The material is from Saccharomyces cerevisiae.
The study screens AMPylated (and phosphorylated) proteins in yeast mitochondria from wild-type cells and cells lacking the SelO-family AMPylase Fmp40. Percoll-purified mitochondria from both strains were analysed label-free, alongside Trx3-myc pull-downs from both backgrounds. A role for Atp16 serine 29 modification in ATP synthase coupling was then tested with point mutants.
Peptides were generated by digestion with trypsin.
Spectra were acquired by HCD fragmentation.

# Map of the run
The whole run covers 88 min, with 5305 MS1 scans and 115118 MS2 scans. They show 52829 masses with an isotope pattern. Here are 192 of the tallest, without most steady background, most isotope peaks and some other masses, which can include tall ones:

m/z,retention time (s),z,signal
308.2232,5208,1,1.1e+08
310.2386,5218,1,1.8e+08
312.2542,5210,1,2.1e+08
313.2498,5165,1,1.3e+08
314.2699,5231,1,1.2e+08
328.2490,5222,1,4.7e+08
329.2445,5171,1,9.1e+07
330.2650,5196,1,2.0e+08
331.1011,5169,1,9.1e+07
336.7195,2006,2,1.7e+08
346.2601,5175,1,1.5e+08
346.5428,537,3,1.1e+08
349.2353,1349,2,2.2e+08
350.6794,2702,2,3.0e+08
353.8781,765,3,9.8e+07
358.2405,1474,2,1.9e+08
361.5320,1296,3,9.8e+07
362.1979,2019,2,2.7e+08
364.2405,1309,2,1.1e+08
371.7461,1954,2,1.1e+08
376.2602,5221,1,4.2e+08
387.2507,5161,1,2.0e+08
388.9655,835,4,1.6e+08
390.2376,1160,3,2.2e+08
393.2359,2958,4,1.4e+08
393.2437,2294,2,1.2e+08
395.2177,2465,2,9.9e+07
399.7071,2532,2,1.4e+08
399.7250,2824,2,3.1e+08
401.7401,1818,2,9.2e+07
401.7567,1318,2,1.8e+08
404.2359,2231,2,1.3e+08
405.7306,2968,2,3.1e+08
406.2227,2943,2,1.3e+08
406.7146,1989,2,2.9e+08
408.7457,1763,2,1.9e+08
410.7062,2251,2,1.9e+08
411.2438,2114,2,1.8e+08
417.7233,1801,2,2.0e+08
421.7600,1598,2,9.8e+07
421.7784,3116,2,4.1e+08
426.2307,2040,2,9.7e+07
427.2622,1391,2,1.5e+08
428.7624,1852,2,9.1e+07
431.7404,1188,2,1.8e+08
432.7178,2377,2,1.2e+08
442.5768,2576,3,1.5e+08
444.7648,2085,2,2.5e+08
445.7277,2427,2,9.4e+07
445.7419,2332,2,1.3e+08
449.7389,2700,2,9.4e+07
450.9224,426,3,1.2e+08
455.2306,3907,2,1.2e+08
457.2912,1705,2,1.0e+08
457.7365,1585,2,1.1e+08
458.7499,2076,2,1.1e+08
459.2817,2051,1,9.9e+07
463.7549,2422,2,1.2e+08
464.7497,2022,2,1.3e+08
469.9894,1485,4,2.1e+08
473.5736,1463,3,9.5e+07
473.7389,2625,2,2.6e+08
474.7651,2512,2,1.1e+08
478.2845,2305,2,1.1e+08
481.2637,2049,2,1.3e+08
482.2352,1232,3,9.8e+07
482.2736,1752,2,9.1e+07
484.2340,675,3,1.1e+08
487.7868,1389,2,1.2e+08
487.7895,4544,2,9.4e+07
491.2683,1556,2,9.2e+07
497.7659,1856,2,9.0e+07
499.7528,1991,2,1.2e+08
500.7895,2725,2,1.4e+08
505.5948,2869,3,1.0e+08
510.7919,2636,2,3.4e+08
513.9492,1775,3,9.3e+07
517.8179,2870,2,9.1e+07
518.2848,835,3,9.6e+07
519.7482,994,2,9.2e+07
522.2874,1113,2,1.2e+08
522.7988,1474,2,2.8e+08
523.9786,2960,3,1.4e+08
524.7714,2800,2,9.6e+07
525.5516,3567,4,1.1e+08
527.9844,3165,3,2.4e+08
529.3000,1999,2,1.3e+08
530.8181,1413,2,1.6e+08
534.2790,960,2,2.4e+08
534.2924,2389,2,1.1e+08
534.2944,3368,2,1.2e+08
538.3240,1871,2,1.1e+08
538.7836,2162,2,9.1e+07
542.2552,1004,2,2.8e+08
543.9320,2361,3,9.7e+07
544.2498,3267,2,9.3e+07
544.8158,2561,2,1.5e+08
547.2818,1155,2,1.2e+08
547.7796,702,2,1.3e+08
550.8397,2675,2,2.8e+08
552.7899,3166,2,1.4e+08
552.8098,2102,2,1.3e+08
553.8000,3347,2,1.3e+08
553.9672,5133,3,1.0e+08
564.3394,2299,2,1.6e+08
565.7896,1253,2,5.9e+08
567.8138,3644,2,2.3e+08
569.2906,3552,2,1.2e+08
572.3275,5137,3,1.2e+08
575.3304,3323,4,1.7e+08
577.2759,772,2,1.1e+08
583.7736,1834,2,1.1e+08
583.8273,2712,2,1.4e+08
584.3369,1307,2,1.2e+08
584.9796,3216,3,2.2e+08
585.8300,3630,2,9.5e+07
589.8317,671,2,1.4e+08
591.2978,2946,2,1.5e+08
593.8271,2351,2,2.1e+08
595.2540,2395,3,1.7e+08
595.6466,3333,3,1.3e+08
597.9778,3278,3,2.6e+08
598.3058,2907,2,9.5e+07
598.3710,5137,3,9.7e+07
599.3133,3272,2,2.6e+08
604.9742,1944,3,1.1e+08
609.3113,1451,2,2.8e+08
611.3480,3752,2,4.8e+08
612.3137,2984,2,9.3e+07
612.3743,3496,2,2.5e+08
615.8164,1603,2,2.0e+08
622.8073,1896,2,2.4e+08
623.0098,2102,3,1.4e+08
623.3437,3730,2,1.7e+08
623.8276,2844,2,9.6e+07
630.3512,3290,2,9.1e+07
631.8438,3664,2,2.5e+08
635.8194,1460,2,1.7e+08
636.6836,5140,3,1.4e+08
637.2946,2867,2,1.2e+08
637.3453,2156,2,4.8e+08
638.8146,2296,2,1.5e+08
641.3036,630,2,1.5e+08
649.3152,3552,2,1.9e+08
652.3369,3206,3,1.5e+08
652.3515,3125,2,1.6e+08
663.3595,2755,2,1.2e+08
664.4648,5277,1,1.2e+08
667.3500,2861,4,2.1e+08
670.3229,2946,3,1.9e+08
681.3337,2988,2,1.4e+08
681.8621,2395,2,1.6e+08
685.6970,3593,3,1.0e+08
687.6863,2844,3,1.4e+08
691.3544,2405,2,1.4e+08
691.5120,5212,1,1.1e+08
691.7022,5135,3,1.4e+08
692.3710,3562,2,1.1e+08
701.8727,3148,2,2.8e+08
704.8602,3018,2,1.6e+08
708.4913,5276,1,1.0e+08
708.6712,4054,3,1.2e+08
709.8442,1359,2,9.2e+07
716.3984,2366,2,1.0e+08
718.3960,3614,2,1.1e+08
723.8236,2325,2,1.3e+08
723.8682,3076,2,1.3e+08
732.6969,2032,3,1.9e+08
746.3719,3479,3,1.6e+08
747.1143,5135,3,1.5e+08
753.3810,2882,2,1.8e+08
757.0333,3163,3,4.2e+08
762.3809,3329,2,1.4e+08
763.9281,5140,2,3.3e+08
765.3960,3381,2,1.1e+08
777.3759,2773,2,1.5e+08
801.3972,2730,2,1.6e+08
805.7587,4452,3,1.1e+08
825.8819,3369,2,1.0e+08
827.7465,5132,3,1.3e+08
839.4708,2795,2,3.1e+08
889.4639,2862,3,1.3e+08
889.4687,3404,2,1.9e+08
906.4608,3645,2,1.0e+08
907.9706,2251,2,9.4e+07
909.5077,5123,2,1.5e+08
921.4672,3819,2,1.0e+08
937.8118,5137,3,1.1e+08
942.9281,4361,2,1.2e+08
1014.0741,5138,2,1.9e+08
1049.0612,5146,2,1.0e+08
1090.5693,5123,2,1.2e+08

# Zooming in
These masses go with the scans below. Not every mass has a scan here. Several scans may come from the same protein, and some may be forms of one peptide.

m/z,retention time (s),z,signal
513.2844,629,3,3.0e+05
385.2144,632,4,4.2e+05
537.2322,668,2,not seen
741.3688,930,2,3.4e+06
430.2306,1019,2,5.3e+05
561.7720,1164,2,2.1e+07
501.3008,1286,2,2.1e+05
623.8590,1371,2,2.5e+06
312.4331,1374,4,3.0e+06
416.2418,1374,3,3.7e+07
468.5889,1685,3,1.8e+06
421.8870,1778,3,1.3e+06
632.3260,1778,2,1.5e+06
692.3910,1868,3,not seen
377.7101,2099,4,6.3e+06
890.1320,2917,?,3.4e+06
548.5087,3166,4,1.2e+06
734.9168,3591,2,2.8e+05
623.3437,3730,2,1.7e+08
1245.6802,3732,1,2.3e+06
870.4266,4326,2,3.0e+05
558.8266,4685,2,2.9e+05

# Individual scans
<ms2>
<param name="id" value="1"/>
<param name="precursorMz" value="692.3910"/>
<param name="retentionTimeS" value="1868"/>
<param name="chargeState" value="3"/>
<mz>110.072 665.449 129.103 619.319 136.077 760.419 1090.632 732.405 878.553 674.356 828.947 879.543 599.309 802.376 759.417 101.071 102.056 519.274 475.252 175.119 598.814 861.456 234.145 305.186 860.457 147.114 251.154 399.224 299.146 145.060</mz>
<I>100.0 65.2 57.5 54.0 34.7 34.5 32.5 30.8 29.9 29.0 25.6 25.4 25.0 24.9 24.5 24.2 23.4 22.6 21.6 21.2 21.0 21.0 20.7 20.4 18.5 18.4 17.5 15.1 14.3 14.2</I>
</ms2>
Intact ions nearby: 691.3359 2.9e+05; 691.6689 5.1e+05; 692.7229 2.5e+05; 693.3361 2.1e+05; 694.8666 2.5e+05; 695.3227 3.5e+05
Peak assignments:
y1: 147.11
y2: 234.15
y3: 305.19
y8: 878.55
y10: 1090.63
b6: 759.42
b10++: 598.81
b13++: 760.42
b14++: 828.95
y1-H2O: 129.10
a1: 102.06
imm(Q): 101.07
imm(H): 110.07
Plausible peptides:
1. EFRPTKPQPDPLLHIASK with an M+1 precursor (90%)
From: Uncharacterized hydrolase YOR131C (YOR131C, Q12486)

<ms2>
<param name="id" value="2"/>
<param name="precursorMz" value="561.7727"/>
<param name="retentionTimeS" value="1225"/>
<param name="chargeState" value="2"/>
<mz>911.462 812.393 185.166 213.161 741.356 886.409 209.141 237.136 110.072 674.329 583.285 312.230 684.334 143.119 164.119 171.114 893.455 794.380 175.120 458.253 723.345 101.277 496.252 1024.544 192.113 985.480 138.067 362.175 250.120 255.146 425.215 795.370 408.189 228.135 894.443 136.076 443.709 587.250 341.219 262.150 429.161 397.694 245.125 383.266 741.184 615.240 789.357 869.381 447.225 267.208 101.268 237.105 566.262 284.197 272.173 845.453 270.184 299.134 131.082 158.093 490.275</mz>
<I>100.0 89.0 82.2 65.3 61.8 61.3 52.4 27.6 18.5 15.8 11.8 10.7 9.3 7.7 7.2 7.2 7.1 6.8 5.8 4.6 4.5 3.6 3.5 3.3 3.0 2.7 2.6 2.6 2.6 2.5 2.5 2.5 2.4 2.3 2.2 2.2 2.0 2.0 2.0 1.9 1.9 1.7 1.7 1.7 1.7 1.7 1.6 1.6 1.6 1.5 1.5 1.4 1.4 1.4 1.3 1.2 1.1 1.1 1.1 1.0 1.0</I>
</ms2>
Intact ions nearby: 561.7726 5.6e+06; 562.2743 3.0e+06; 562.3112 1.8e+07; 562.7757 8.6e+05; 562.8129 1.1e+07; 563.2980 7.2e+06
Peak assignments:
y1: 175.12
y2: 272.17
y3: 458.25
y5: 674.33
y6: 789.36
y7: 886.41
y7++: 443.71
y8: 985.48
b2: 237.14
y1-NH3: 158.09
y2-NH3: 255.15
y7-NH3: 869.38
a2: 209.14
int PDSE: 429.16
int PDSEW: 615.24
imm(H): 110.07
Plausible peptides:
1. HVPDSEWPR (99%)
From: Cytochrome c oxidase subunit 13, mitochondrial (COX13, P32799)

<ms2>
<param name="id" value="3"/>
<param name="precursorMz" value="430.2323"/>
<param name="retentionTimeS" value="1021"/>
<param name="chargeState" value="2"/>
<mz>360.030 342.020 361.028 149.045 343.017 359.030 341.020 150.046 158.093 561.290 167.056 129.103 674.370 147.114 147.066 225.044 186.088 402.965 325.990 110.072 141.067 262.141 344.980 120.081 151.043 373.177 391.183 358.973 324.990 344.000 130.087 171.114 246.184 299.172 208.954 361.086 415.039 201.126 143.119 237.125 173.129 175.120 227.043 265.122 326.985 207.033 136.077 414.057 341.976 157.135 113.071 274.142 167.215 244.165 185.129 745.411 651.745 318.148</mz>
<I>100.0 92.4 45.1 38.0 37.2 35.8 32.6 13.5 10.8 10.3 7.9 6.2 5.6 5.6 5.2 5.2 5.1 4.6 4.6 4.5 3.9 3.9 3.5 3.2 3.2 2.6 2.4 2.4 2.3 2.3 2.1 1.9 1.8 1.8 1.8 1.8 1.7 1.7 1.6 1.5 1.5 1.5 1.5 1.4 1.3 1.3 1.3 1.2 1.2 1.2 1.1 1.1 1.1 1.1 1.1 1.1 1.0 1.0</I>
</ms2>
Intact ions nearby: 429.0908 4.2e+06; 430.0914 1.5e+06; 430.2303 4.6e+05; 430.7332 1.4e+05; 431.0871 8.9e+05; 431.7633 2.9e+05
Peak assignments:
y1: 147.11
y2: 262.14
y3: 391.18
y5: 561.29
y6: 674.37
y7: 745.41
b2: 186.09
b3: 299.17
y1-H2O: 129.10
y1-NH3: 130.09
y3-H2O: 373.18
a2: 158.09
Plausible peptides:
1. NAIGLEDK (90%)
From: Uncharacterized hydrolase YOR131C (YOR131C, Q12486)

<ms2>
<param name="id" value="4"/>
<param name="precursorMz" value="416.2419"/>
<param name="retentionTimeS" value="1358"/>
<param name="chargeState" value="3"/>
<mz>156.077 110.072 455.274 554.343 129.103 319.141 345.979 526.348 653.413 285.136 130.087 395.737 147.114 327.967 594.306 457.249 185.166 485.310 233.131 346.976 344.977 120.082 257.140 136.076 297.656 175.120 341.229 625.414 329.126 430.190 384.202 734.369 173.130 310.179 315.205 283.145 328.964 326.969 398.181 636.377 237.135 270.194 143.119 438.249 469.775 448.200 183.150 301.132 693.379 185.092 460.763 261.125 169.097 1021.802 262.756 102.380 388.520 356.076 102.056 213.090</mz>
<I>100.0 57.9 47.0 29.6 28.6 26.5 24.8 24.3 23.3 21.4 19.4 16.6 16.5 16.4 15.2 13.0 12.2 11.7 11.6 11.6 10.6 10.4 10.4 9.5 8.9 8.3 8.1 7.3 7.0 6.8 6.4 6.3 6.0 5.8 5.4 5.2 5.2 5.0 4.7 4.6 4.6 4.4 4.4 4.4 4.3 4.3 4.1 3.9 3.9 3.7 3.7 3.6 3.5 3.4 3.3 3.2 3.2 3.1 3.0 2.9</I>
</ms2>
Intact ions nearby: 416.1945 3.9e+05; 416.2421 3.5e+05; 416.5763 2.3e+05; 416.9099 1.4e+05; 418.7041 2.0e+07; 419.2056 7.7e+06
Peak assignments:
y1: 147.11
y2: 310.18
y3: 457.25
y4: 594.31
y4++: 297.66
y5: 693.38
b2: 270.19
b3: 341.23
b4: 455.27
b5: 554.34
b6: 653.41
b7++: 395.74
y1-H2O: 129.10
y1-NH3: 130.09
b4-NH3: 438.25
b6-NH3: 636.38
b8-NH3++: 460.76
a5: 526.35
a6: 625.41
int VH: 237.14
int HF-CO: 257.14
int HF: 285.14
int VHF: 384.20
int HFY: 448.20
imm(H): 110.07
imm(F): 120.08
imm(Y): 136.08
Plausible peptides:
1. RIANVVHFYK (99%)
From: ATP synthase subunit f, mitochondrial (ATP17, Q06405)

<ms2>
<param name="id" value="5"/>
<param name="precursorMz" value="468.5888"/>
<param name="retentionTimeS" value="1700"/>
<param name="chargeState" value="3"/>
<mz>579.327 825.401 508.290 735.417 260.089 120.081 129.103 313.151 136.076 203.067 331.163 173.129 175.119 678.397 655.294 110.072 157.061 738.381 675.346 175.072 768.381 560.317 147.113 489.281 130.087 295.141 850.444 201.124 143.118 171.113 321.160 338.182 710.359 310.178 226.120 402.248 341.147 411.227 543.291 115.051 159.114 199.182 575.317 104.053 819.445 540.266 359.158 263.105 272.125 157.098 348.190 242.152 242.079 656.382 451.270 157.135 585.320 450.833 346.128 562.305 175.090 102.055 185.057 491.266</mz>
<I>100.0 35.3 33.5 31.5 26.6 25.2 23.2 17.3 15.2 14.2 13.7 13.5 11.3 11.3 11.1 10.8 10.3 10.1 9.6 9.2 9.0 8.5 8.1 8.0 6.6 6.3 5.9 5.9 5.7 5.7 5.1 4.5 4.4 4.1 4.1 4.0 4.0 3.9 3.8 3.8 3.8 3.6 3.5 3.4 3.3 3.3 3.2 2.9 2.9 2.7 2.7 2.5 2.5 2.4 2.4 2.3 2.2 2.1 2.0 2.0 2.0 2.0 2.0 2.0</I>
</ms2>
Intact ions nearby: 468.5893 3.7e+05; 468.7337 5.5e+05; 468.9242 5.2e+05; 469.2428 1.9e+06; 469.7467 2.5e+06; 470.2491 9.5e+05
Peak assignments:
y1: 147.11
y5: 585.32
b5: 543.29
b6: 656.38
b7: 819.45
y1-H2O: 129.10
y1-NH3: 130.09
imm(E): 102.06
imm(M): 104.05
imm(H): 110.07
imm(Y): 136.08
Plausible peptides:
1. RETVGLYHLGMK (90%)
From: Uncharacterized mitochondrial membrane protein FMP10 (FMP10, P40098)

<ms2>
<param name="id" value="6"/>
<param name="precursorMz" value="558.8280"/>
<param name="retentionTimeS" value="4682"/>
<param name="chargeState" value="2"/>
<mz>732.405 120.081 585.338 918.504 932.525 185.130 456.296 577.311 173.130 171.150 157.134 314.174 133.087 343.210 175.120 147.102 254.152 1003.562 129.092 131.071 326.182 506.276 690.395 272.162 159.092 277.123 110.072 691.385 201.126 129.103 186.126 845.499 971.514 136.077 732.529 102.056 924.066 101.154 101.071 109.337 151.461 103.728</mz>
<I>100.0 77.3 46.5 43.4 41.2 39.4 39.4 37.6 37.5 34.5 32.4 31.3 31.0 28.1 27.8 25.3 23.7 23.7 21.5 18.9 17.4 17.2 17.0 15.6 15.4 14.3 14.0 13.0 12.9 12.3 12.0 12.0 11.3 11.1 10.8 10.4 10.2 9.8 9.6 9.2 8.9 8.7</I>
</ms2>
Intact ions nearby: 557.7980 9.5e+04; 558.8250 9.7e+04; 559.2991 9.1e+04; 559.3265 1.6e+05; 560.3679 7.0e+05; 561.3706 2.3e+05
Peak assignments:
y1: 175.12
y3: 343.21
y4: 456.30
y5: 585.34
y6: 732.41
y7: 845.50
y8: 932.53
y9: 1003.56
b2: 185.13
b3: 272.16
y3-NH3: 326.18
b3-H2O: 254.15
a2: 157.13
int SI-CO: 173.13
int SI: 201.13
imm(E): 102.06
imm(F): 120.08
Plausible peptides:
1. LASIFELPAR (99%)
From: Alpha-ketoglutarate dehydrogenase subunit 4, mitochondrial (YMR31, P19955)

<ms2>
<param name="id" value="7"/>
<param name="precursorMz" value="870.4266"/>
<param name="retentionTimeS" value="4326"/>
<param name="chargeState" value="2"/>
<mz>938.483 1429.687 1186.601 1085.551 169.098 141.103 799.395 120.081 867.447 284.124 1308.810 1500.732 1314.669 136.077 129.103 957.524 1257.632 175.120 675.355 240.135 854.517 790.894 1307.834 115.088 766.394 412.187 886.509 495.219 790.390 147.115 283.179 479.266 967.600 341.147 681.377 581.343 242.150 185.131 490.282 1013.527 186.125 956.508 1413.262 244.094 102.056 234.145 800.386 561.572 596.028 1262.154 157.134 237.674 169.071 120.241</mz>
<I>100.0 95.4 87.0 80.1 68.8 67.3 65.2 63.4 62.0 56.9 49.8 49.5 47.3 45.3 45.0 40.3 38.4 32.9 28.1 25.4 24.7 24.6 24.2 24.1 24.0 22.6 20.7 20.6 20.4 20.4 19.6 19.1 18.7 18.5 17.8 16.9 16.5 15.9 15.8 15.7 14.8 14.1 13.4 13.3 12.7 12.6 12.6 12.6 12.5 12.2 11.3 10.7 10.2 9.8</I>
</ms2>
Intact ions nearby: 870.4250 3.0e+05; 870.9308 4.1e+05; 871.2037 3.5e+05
Peak assignments:
y1: 175.12
y4: 490.28
y6: 766.39
y7: 867.45
y8: 938.48
y9: 1085.55
y10: 1186.60
y11: 1257.63
y12: 1314.67
y13: 1429.69
y14: 1500.73
y15++: 799.40
b3: 240.14
y15-H2O++: 790.39
y15-NH3++: 790.89
a2: 115.09
int AP-CO: 141.10
int LA-CO: 157.13
int AP: 169.10
int LA: 185.13
int AN[+0.9840]G: 244.09
int PAN[+0.9840]: 284.12
int PAN[+0.9840]G: 341.15
int PAN[+0.9840]GA: 412.19
imm(E): 102.06
imm(F): 120.08
Plausible peptides:
1. AAPAN[+0.9840]GATFATFELAMR (99%)
From: Mitochondrial glycine transporter YMC1 (YMC1, P32331)

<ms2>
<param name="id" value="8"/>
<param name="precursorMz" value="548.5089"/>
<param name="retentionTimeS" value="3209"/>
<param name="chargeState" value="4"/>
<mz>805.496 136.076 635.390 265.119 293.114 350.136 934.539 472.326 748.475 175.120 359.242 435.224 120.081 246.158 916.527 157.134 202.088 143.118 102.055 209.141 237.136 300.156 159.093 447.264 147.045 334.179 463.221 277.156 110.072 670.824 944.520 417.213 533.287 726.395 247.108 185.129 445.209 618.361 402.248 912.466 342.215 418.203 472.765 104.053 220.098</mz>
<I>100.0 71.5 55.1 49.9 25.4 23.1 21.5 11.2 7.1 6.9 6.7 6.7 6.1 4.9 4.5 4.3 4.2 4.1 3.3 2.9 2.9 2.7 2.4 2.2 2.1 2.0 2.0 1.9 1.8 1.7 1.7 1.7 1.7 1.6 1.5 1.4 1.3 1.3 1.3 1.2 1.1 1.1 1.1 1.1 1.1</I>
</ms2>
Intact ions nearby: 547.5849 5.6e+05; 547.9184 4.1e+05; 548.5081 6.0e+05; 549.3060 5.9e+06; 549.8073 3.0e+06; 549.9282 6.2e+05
Peak assignments:
y1: 175.12
y3: 402.25
y4: 533.29
y10++: 670.82
b2: 237.14
a2: 209.14
imm(E): 102.06
imm(M): 104.05
imm(H): 110.07
imm(F): 120.08
imm(Y): 136.08
imm(W): 159.09
Plausible peptides:
1. HVPDSEWPRDYEFMNIR (90%)
From: Cytochrome c oxidase subunit 13, mitochondrial (COX13, P32799)
Likely co-fragmented peptide: YEGIYLIAR [z=2] - y2 246.16, b2 293.11, b3 350.14, y3 359.24, b4 463.22, y4 472.33, y5 635.39, y6 748.48, y7 805.50, y8 934.54

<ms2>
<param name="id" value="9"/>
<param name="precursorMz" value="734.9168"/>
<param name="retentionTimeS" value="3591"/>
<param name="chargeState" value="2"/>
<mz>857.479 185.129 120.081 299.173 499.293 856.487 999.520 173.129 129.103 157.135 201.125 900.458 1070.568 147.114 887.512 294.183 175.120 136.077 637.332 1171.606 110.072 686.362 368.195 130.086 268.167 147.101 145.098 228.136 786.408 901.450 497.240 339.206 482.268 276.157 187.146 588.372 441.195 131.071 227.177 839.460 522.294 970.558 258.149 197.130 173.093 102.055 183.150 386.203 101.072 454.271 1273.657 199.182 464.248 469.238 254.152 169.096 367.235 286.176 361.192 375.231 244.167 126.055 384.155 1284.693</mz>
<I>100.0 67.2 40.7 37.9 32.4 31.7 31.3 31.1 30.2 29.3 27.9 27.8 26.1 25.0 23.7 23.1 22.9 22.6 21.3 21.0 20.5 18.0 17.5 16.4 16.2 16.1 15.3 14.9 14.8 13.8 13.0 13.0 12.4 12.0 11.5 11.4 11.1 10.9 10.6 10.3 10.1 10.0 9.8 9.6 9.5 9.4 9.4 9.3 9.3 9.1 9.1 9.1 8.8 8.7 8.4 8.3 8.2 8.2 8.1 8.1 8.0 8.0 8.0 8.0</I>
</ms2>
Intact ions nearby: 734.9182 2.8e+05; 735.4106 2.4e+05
Peak assignments:
y1: 147.11
y2: 276.16
y3: 375.23
y4: 522.29
y6: 786.41
y7: 900.46
y8: 999.52
y9: 1070.57
y10: 1171.61
y11: 1284.69
b2: 185.13
y1-H2O: 129.10
y1-NH3: 130.09
y2-H2O: 258.15
a2: 157.14
int ALT-H2O: 268.17
int ALT: 286.18
int TAVN: 386.20
imm(E): 102.06
imm(F): 120.08
imm(Y): 136.08
Plausible peptides:
1. IALTAVNTYFVEK (90%)
From: Cytochrome c oxidase subunit 13, mitochondrial (COX13, P32799)

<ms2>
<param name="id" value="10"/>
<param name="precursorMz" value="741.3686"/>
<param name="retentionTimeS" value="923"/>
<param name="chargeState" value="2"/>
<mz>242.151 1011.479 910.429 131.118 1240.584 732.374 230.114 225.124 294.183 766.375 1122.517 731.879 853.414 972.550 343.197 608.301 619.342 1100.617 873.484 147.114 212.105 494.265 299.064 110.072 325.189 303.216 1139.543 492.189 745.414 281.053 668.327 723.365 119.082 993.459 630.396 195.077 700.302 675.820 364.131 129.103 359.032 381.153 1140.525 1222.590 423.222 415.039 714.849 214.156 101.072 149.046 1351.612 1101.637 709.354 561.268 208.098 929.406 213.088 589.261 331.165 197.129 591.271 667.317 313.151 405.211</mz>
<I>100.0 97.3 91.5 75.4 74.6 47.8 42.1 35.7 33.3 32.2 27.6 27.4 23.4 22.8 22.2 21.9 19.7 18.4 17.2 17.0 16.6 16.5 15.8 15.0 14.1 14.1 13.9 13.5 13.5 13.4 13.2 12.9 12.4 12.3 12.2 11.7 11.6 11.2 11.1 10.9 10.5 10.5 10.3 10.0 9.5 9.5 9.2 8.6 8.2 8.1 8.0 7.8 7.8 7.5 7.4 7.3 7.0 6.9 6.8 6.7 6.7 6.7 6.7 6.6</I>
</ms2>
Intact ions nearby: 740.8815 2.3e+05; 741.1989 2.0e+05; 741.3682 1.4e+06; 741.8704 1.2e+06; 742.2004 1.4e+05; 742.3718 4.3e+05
Peak assignments:
y1: 147.11
y2: 294.18
y3: 423.22
y4: 494.27
y5: 608.30
y6: 709.35
y7: 766.38
y8: 853.41
y9: 910.43
y10: 1011.48
y11: 1139.54
y12: 1240.58
b2: 242.15
b3: 343.20
y1-H2O: 129.10
y3-H2O: 405.21
y5-NH3: 591.27
y10-H2O: 993.46
y11-NH3: 1122.52
y11-H2O++: 561.27
y12-H2O: 1222.59
y13-NH3: 1351.61
y13-H2O++: 675.82
b2-NH3: 225.12
b3-H2O: 325.19
a2: 214.16
precursor-H2O++: 732.37
int QT-H2O: 212.11
int QT: 230.11
imm(Q): 101.07
Plausible peptides:
1. LQTQTGSGTNAEFK (99%)
From: Mitochondrial glycine transporter YMC1 (YMC1, P32331)

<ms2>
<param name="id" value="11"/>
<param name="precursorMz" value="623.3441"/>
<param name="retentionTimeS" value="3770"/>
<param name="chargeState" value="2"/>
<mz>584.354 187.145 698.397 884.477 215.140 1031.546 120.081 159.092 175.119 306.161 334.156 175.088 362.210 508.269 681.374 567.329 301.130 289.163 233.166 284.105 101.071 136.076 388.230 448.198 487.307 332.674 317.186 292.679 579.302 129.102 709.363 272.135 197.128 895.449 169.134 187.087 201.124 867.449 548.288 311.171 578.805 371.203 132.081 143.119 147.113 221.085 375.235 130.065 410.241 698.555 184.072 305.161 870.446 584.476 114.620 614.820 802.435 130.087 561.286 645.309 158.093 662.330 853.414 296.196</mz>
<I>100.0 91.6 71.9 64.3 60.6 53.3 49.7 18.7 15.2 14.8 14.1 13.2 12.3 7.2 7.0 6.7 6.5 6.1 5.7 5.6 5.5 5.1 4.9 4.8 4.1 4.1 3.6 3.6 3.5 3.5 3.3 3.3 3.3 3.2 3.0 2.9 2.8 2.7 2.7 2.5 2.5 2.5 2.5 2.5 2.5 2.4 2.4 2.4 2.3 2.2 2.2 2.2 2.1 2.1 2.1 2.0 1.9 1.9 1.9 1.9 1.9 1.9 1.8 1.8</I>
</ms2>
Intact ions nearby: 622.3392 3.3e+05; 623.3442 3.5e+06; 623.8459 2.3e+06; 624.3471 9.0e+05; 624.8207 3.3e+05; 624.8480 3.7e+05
Peak assignments:
y1: 175.12
y2: 289.16
y3: 388.23
y5: 584.35
y5++: 292.68
y6: 698.40
y7: 884.48
y8: 1031.55
b2: 215.14
b3: 362.21
b4: 548.29
b5: 662.33
y1-NH3: 158.09
y2-NH3: 272.14
y3-NH3: 371.20
y5-NH3: 567.33
y6-NH3: 681.37
y7-NH3: 867.45
b2-H2O: 197.13
b5-NH3: 645.31
a2: 187.15
int PVV: 296.20
int WN: 301.13
int FW-CO: 306.16
int NPV: 311.17
int FW: 334.16
int NPVV: 410.24
int FWN: 448.20
int LFWN: 561.29
imm(F): 120.08
imm(W): 159.09
Plausible peptides:
1. TLFWNPVVNR (99%)
From: Cytochrome c oxidase subunit 13, mitochondrial (COX13, P32799)

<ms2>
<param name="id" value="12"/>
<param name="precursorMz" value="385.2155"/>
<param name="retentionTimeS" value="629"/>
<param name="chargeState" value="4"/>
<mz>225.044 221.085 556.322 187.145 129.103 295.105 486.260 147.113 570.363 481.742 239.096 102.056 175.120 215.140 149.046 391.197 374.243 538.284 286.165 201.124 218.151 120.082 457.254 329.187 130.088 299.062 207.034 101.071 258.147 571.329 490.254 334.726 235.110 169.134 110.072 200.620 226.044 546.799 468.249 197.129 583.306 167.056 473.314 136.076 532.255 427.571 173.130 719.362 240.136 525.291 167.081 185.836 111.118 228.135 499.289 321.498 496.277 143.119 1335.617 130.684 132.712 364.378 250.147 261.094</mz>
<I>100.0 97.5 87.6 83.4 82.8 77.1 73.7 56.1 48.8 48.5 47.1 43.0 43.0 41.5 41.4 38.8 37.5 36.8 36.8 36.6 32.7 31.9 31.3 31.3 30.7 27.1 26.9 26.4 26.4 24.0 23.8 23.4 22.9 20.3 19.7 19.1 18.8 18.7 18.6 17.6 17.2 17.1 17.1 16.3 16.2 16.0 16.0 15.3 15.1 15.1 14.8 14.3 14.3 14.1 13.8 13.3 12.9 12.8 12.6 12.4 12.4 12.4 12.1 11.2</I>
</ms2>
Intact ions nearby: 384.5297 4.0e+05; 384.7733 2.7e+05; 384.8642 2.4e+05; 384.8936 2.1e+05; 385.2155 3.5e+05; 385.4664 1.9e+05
Peak assignments:
y1: 147.11
y2: 218.15
y11+++: 427.57
b2: 258.15
b3: 329.19
b8++: 490.25
b9++: 546.80
y1-H2O: 129.10
y1-NH3: 130.09
y2-NH3: 201.12
b2-H2O: 240.14
b6-H2O: 719.36
b8-NH3++: 481.74
b9-NH3++: 538.28
imm(E): 102.06
imm(H): 110.07
Plausible peptides:
1. KEAHDRIELVEAK (99%)
From: Uncharacterized hydrolase YOR131C (YOR131C, Q12486)

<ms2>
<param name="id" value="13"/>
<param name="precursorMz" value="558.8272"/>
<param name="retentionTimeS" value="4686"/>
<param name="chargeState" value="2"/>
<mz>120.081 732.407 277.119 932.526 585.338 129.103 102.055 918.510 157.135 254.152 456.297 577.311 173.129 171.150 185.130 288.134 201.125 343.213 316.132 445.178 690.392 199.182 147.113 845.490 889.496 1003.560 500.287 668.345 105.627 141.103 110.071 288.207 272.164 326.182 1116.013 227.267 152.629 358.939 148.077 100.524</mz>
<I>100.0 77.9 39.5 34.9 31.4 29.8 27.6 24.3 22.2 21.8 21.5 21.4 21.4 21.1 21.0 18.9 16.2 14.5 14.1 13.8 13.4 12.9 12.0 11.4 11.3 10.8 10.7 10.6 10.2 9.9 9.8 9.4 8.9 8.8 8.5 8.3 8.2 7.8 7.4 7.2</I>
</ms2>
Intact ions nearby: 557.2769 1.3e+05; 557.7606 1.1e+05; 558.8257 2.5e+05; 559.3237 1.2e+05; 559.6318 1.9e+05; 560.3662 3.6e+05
The same precursor as scan 6 and at about the same time. Recurring here: that scan's b3, y3, y4, y5, y6, y7, y8 and y9.
Peak assignments:
y3: 343.21
y4: 456.30
y5: 585.34
y6: 732.41
y7: 845.49
y8: 932.53
y9: 1003.56
b2: 185.13
b3: 272.16
y3-NH3: 326.18
b3-H2O: 254.15
a2: 157.14
int SI-CO: 173.13
int SI: 201.13
int FE: 277.12
imm(E): 102.06
imm(F): 120.08
Plausible peptides:
1. LASIFELPAR (99%)
From: Alpha-ketoglutarate dehydrogenase subunit 4, mitochondrial (YMR31, P19955)

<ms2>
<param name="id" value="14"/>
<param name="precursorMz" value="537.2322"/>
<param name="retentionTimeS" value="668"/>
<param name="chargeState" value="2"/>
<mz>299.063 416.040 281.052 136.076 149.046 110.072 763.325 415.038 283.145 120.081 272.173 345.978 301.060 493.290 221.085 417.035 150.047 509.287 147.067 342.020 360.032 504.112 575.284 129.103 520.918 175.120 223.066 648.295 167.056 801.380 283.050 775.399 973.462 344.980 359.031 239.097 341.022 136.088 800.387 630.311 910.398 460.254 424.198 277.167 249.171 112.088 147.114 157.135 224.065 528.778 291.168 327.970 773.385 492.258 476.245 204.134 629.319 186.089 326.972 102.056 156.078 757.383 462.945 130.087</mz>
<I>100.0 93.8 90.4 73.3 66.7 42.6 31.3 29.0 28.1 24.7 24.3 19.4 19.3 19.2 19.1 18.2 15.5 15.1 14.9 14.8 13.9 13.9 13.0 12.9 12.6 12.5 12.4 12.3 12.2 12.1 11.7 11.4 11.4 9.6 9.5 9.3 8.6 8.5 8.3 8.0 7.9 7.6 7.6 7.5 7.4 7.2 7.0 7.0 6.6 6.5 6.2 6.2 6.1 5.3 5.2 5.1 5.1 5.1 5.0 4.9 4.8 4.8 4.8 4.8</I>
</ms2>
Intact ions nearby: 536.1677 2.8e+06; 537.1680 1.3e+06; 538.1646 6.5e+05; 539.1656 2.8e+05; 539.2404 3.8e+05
Peak assignments:
y1: 147.11
y2: 204.13
y3: 291.17
y5: 476.25
y7: 648.30
y8: 763.33
y9: 910.40
y1-H2O: 129.10
y1-NH3: 130.09
a2: 283.15
imm(F): 120.08
imm(Y): 136.08
Plausible peptides:
1. YFDGDNASGK (95%)
From: ATP synthase subunit f, mitochondrial (ATP17, Q06405)

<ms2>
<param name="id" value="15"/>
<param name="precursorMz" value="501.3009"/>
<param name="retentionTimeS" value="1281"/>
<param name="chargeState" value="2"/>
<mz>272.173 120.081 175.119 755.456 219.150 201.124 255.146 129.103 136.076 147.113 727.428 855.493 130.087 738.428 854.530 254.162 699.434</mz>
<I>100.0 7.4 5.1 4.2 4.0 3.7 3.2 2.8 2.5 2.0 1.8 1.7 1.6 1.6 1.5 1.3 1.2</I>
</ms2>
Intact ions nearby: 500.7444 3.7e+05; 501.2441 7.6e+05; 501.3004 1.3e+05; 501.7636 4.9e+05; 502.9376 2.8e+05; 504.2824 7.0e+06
Peak assignments:
y1: 147.11
y6: 755.46
y7: 854.53
b6: 727.43
b7: 855.49
y1-H2O: 129.10
y1-NH3: 130.09
y6-NH3: 738.43
a2: 219.15
a6: 699.43
imm(F): 120.08
Plausible peptides:
1. FVNRPLQK (95%)
From: Alpha-ketoglutarate dehydrogenase subunit 4, mitochondrial (YMR31, P19955)

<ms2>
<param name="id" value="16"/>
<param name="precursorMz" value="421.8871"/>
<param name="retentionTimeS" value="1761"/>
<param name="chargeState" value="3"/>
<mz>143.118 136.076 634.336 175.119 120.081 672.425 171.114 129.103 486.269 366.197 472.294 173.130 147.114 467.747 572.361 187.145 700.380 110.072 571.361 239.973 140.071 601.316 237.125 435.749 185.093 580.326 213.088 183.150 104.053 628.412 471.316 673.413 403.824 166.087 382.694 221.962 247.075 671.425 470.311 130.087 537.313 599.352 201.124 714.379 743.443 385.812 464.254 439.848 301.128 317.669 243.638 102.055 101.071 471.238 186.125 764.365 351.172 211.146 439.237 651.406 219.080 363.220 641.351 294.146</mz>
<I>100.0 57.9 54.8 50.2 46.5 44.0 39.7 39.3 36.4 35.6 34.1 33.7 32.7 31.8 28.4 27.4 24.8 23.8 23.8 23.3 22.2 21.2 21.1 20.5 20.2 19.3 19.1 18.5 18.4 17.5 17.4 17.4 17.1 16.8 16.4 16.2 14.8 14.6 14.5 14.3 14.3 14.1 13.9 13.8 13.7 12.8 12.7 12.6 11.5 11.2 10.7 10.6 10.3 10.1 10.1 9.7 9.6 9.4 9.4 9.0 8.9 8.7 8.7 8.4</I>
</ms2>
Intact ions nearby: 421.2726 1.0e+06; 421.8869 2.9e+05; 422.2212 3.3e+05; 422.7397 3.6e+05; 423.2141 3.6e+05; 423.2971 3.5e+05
Peak assignments:
y1: 147.11
y3: 351.17
y4: 464.25
y5: 601.32
y6++: 382.69
y7++: 439.24
y8++: 467.75
y1-H2O: 129.10
y1-NH3: 130.09
y5-CH4SO: 537.31
y6-CH4SO: 700.38
y8-CH4SO++: 435.75
b2-H2O: 213.09
a1: 102.06
int GLYH: 471.24
imm(M): 104.05
imm(H): 110.07
imm(Y): 136.08
Plausible peptides:
1. ETVGLYHLGM[+15.9949]K (99%)
From: Uncharacterized mitochondrial membrane protein FMP10 (FMP10, P40098)

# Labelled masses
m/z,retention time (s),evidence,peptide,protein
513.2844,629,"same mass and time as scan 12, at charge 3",KEAHDRIELVEAK,YOR131C
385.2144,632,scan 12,KEAHDRIELVEAK,YOR131C
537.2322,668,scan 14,YFDGDNASGK,ATP17
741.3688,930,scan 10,LQTQTGSGTNAEFK,YMC1
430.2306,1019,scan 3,NAIGLEDK,YOR131C
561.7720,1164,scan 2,HVPDSEWPR,COX13
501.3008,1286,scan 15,FVNRPLQK,YMR31
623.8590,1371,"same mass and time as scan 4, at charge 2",RIANVVHFYK,ATP17
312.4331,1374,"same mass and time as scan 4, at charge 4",RIANVVHFYK,ATP17
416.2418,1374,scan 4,RIANVVHFYK,ATP17
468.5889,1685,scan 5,RETVGLYHLGMK,FMP10
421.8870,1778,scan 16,ETVGLYHLGM[+15.9949]K,FMP10
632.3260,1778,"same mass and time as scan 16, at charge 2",ETVGLYHLGM[+15.9949]K,FMP10
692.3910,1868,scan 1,EFRPTKPQPDPLLHIASK with an M+1 precursor,YOR131C
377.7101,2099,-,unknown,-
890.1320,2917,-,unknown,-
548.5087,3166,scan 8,HVPDSEWPRDYEFMNIR,COX13
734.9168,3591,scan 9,IALTAVNTYFVEK,COX13
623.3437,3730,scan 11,TLFWNPVVNR,COX13
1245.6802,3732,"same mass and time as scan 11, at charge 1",TLFWNPVVNR,COX13
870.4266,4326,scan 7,AAPAN[+0.9840]GATFATFELAMR,YMC1
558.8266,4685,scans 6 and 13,LASIFELPAR,YMR31

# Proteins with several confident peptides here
- Scans 1, 3 and 12: 3 peptides of Uncharacterized hydrolase YOR131C (YOR131C, Q12486). These scans cover residues 37-44, 62-74 and 132-149 of its 218 residues.
- Scans 2, 8, 9 and 11: 4 peptides of Cytochrome c oxidase subunit 13, mitochondrial (COX13, P32799). These scans cover residues 63-75, 86-102 and 114-123 of its 129 residues.
- Scans 4 and 14: 2 peptides of ATP synthase subunit f, mitochondrial (ATP17, Q06405). These scans cover residues 29-38 and 61-70 of its 101 residues.
- Scans 5 and 16: 2 peptides of Uncharacterized mitochondrial membrane protein FMP10 (FMP10, P40098). These scans cover residues 131-142 of its 244 residues.
- Scans 6, 13 and 15: 2 peptides of Alpha-ketoglutarate dehydrogenase subunit 4, mitochondrial (YMR31, P19955). These scans cover residues 84-91 and 94-103 of its 123 residues.
- Scans 7 and 10: 2 peptides of Mitochondrial glycine transporter YMC1 (YMC1, P32331). These scans cover residues 148-161 and 288-304 of its 307 residues.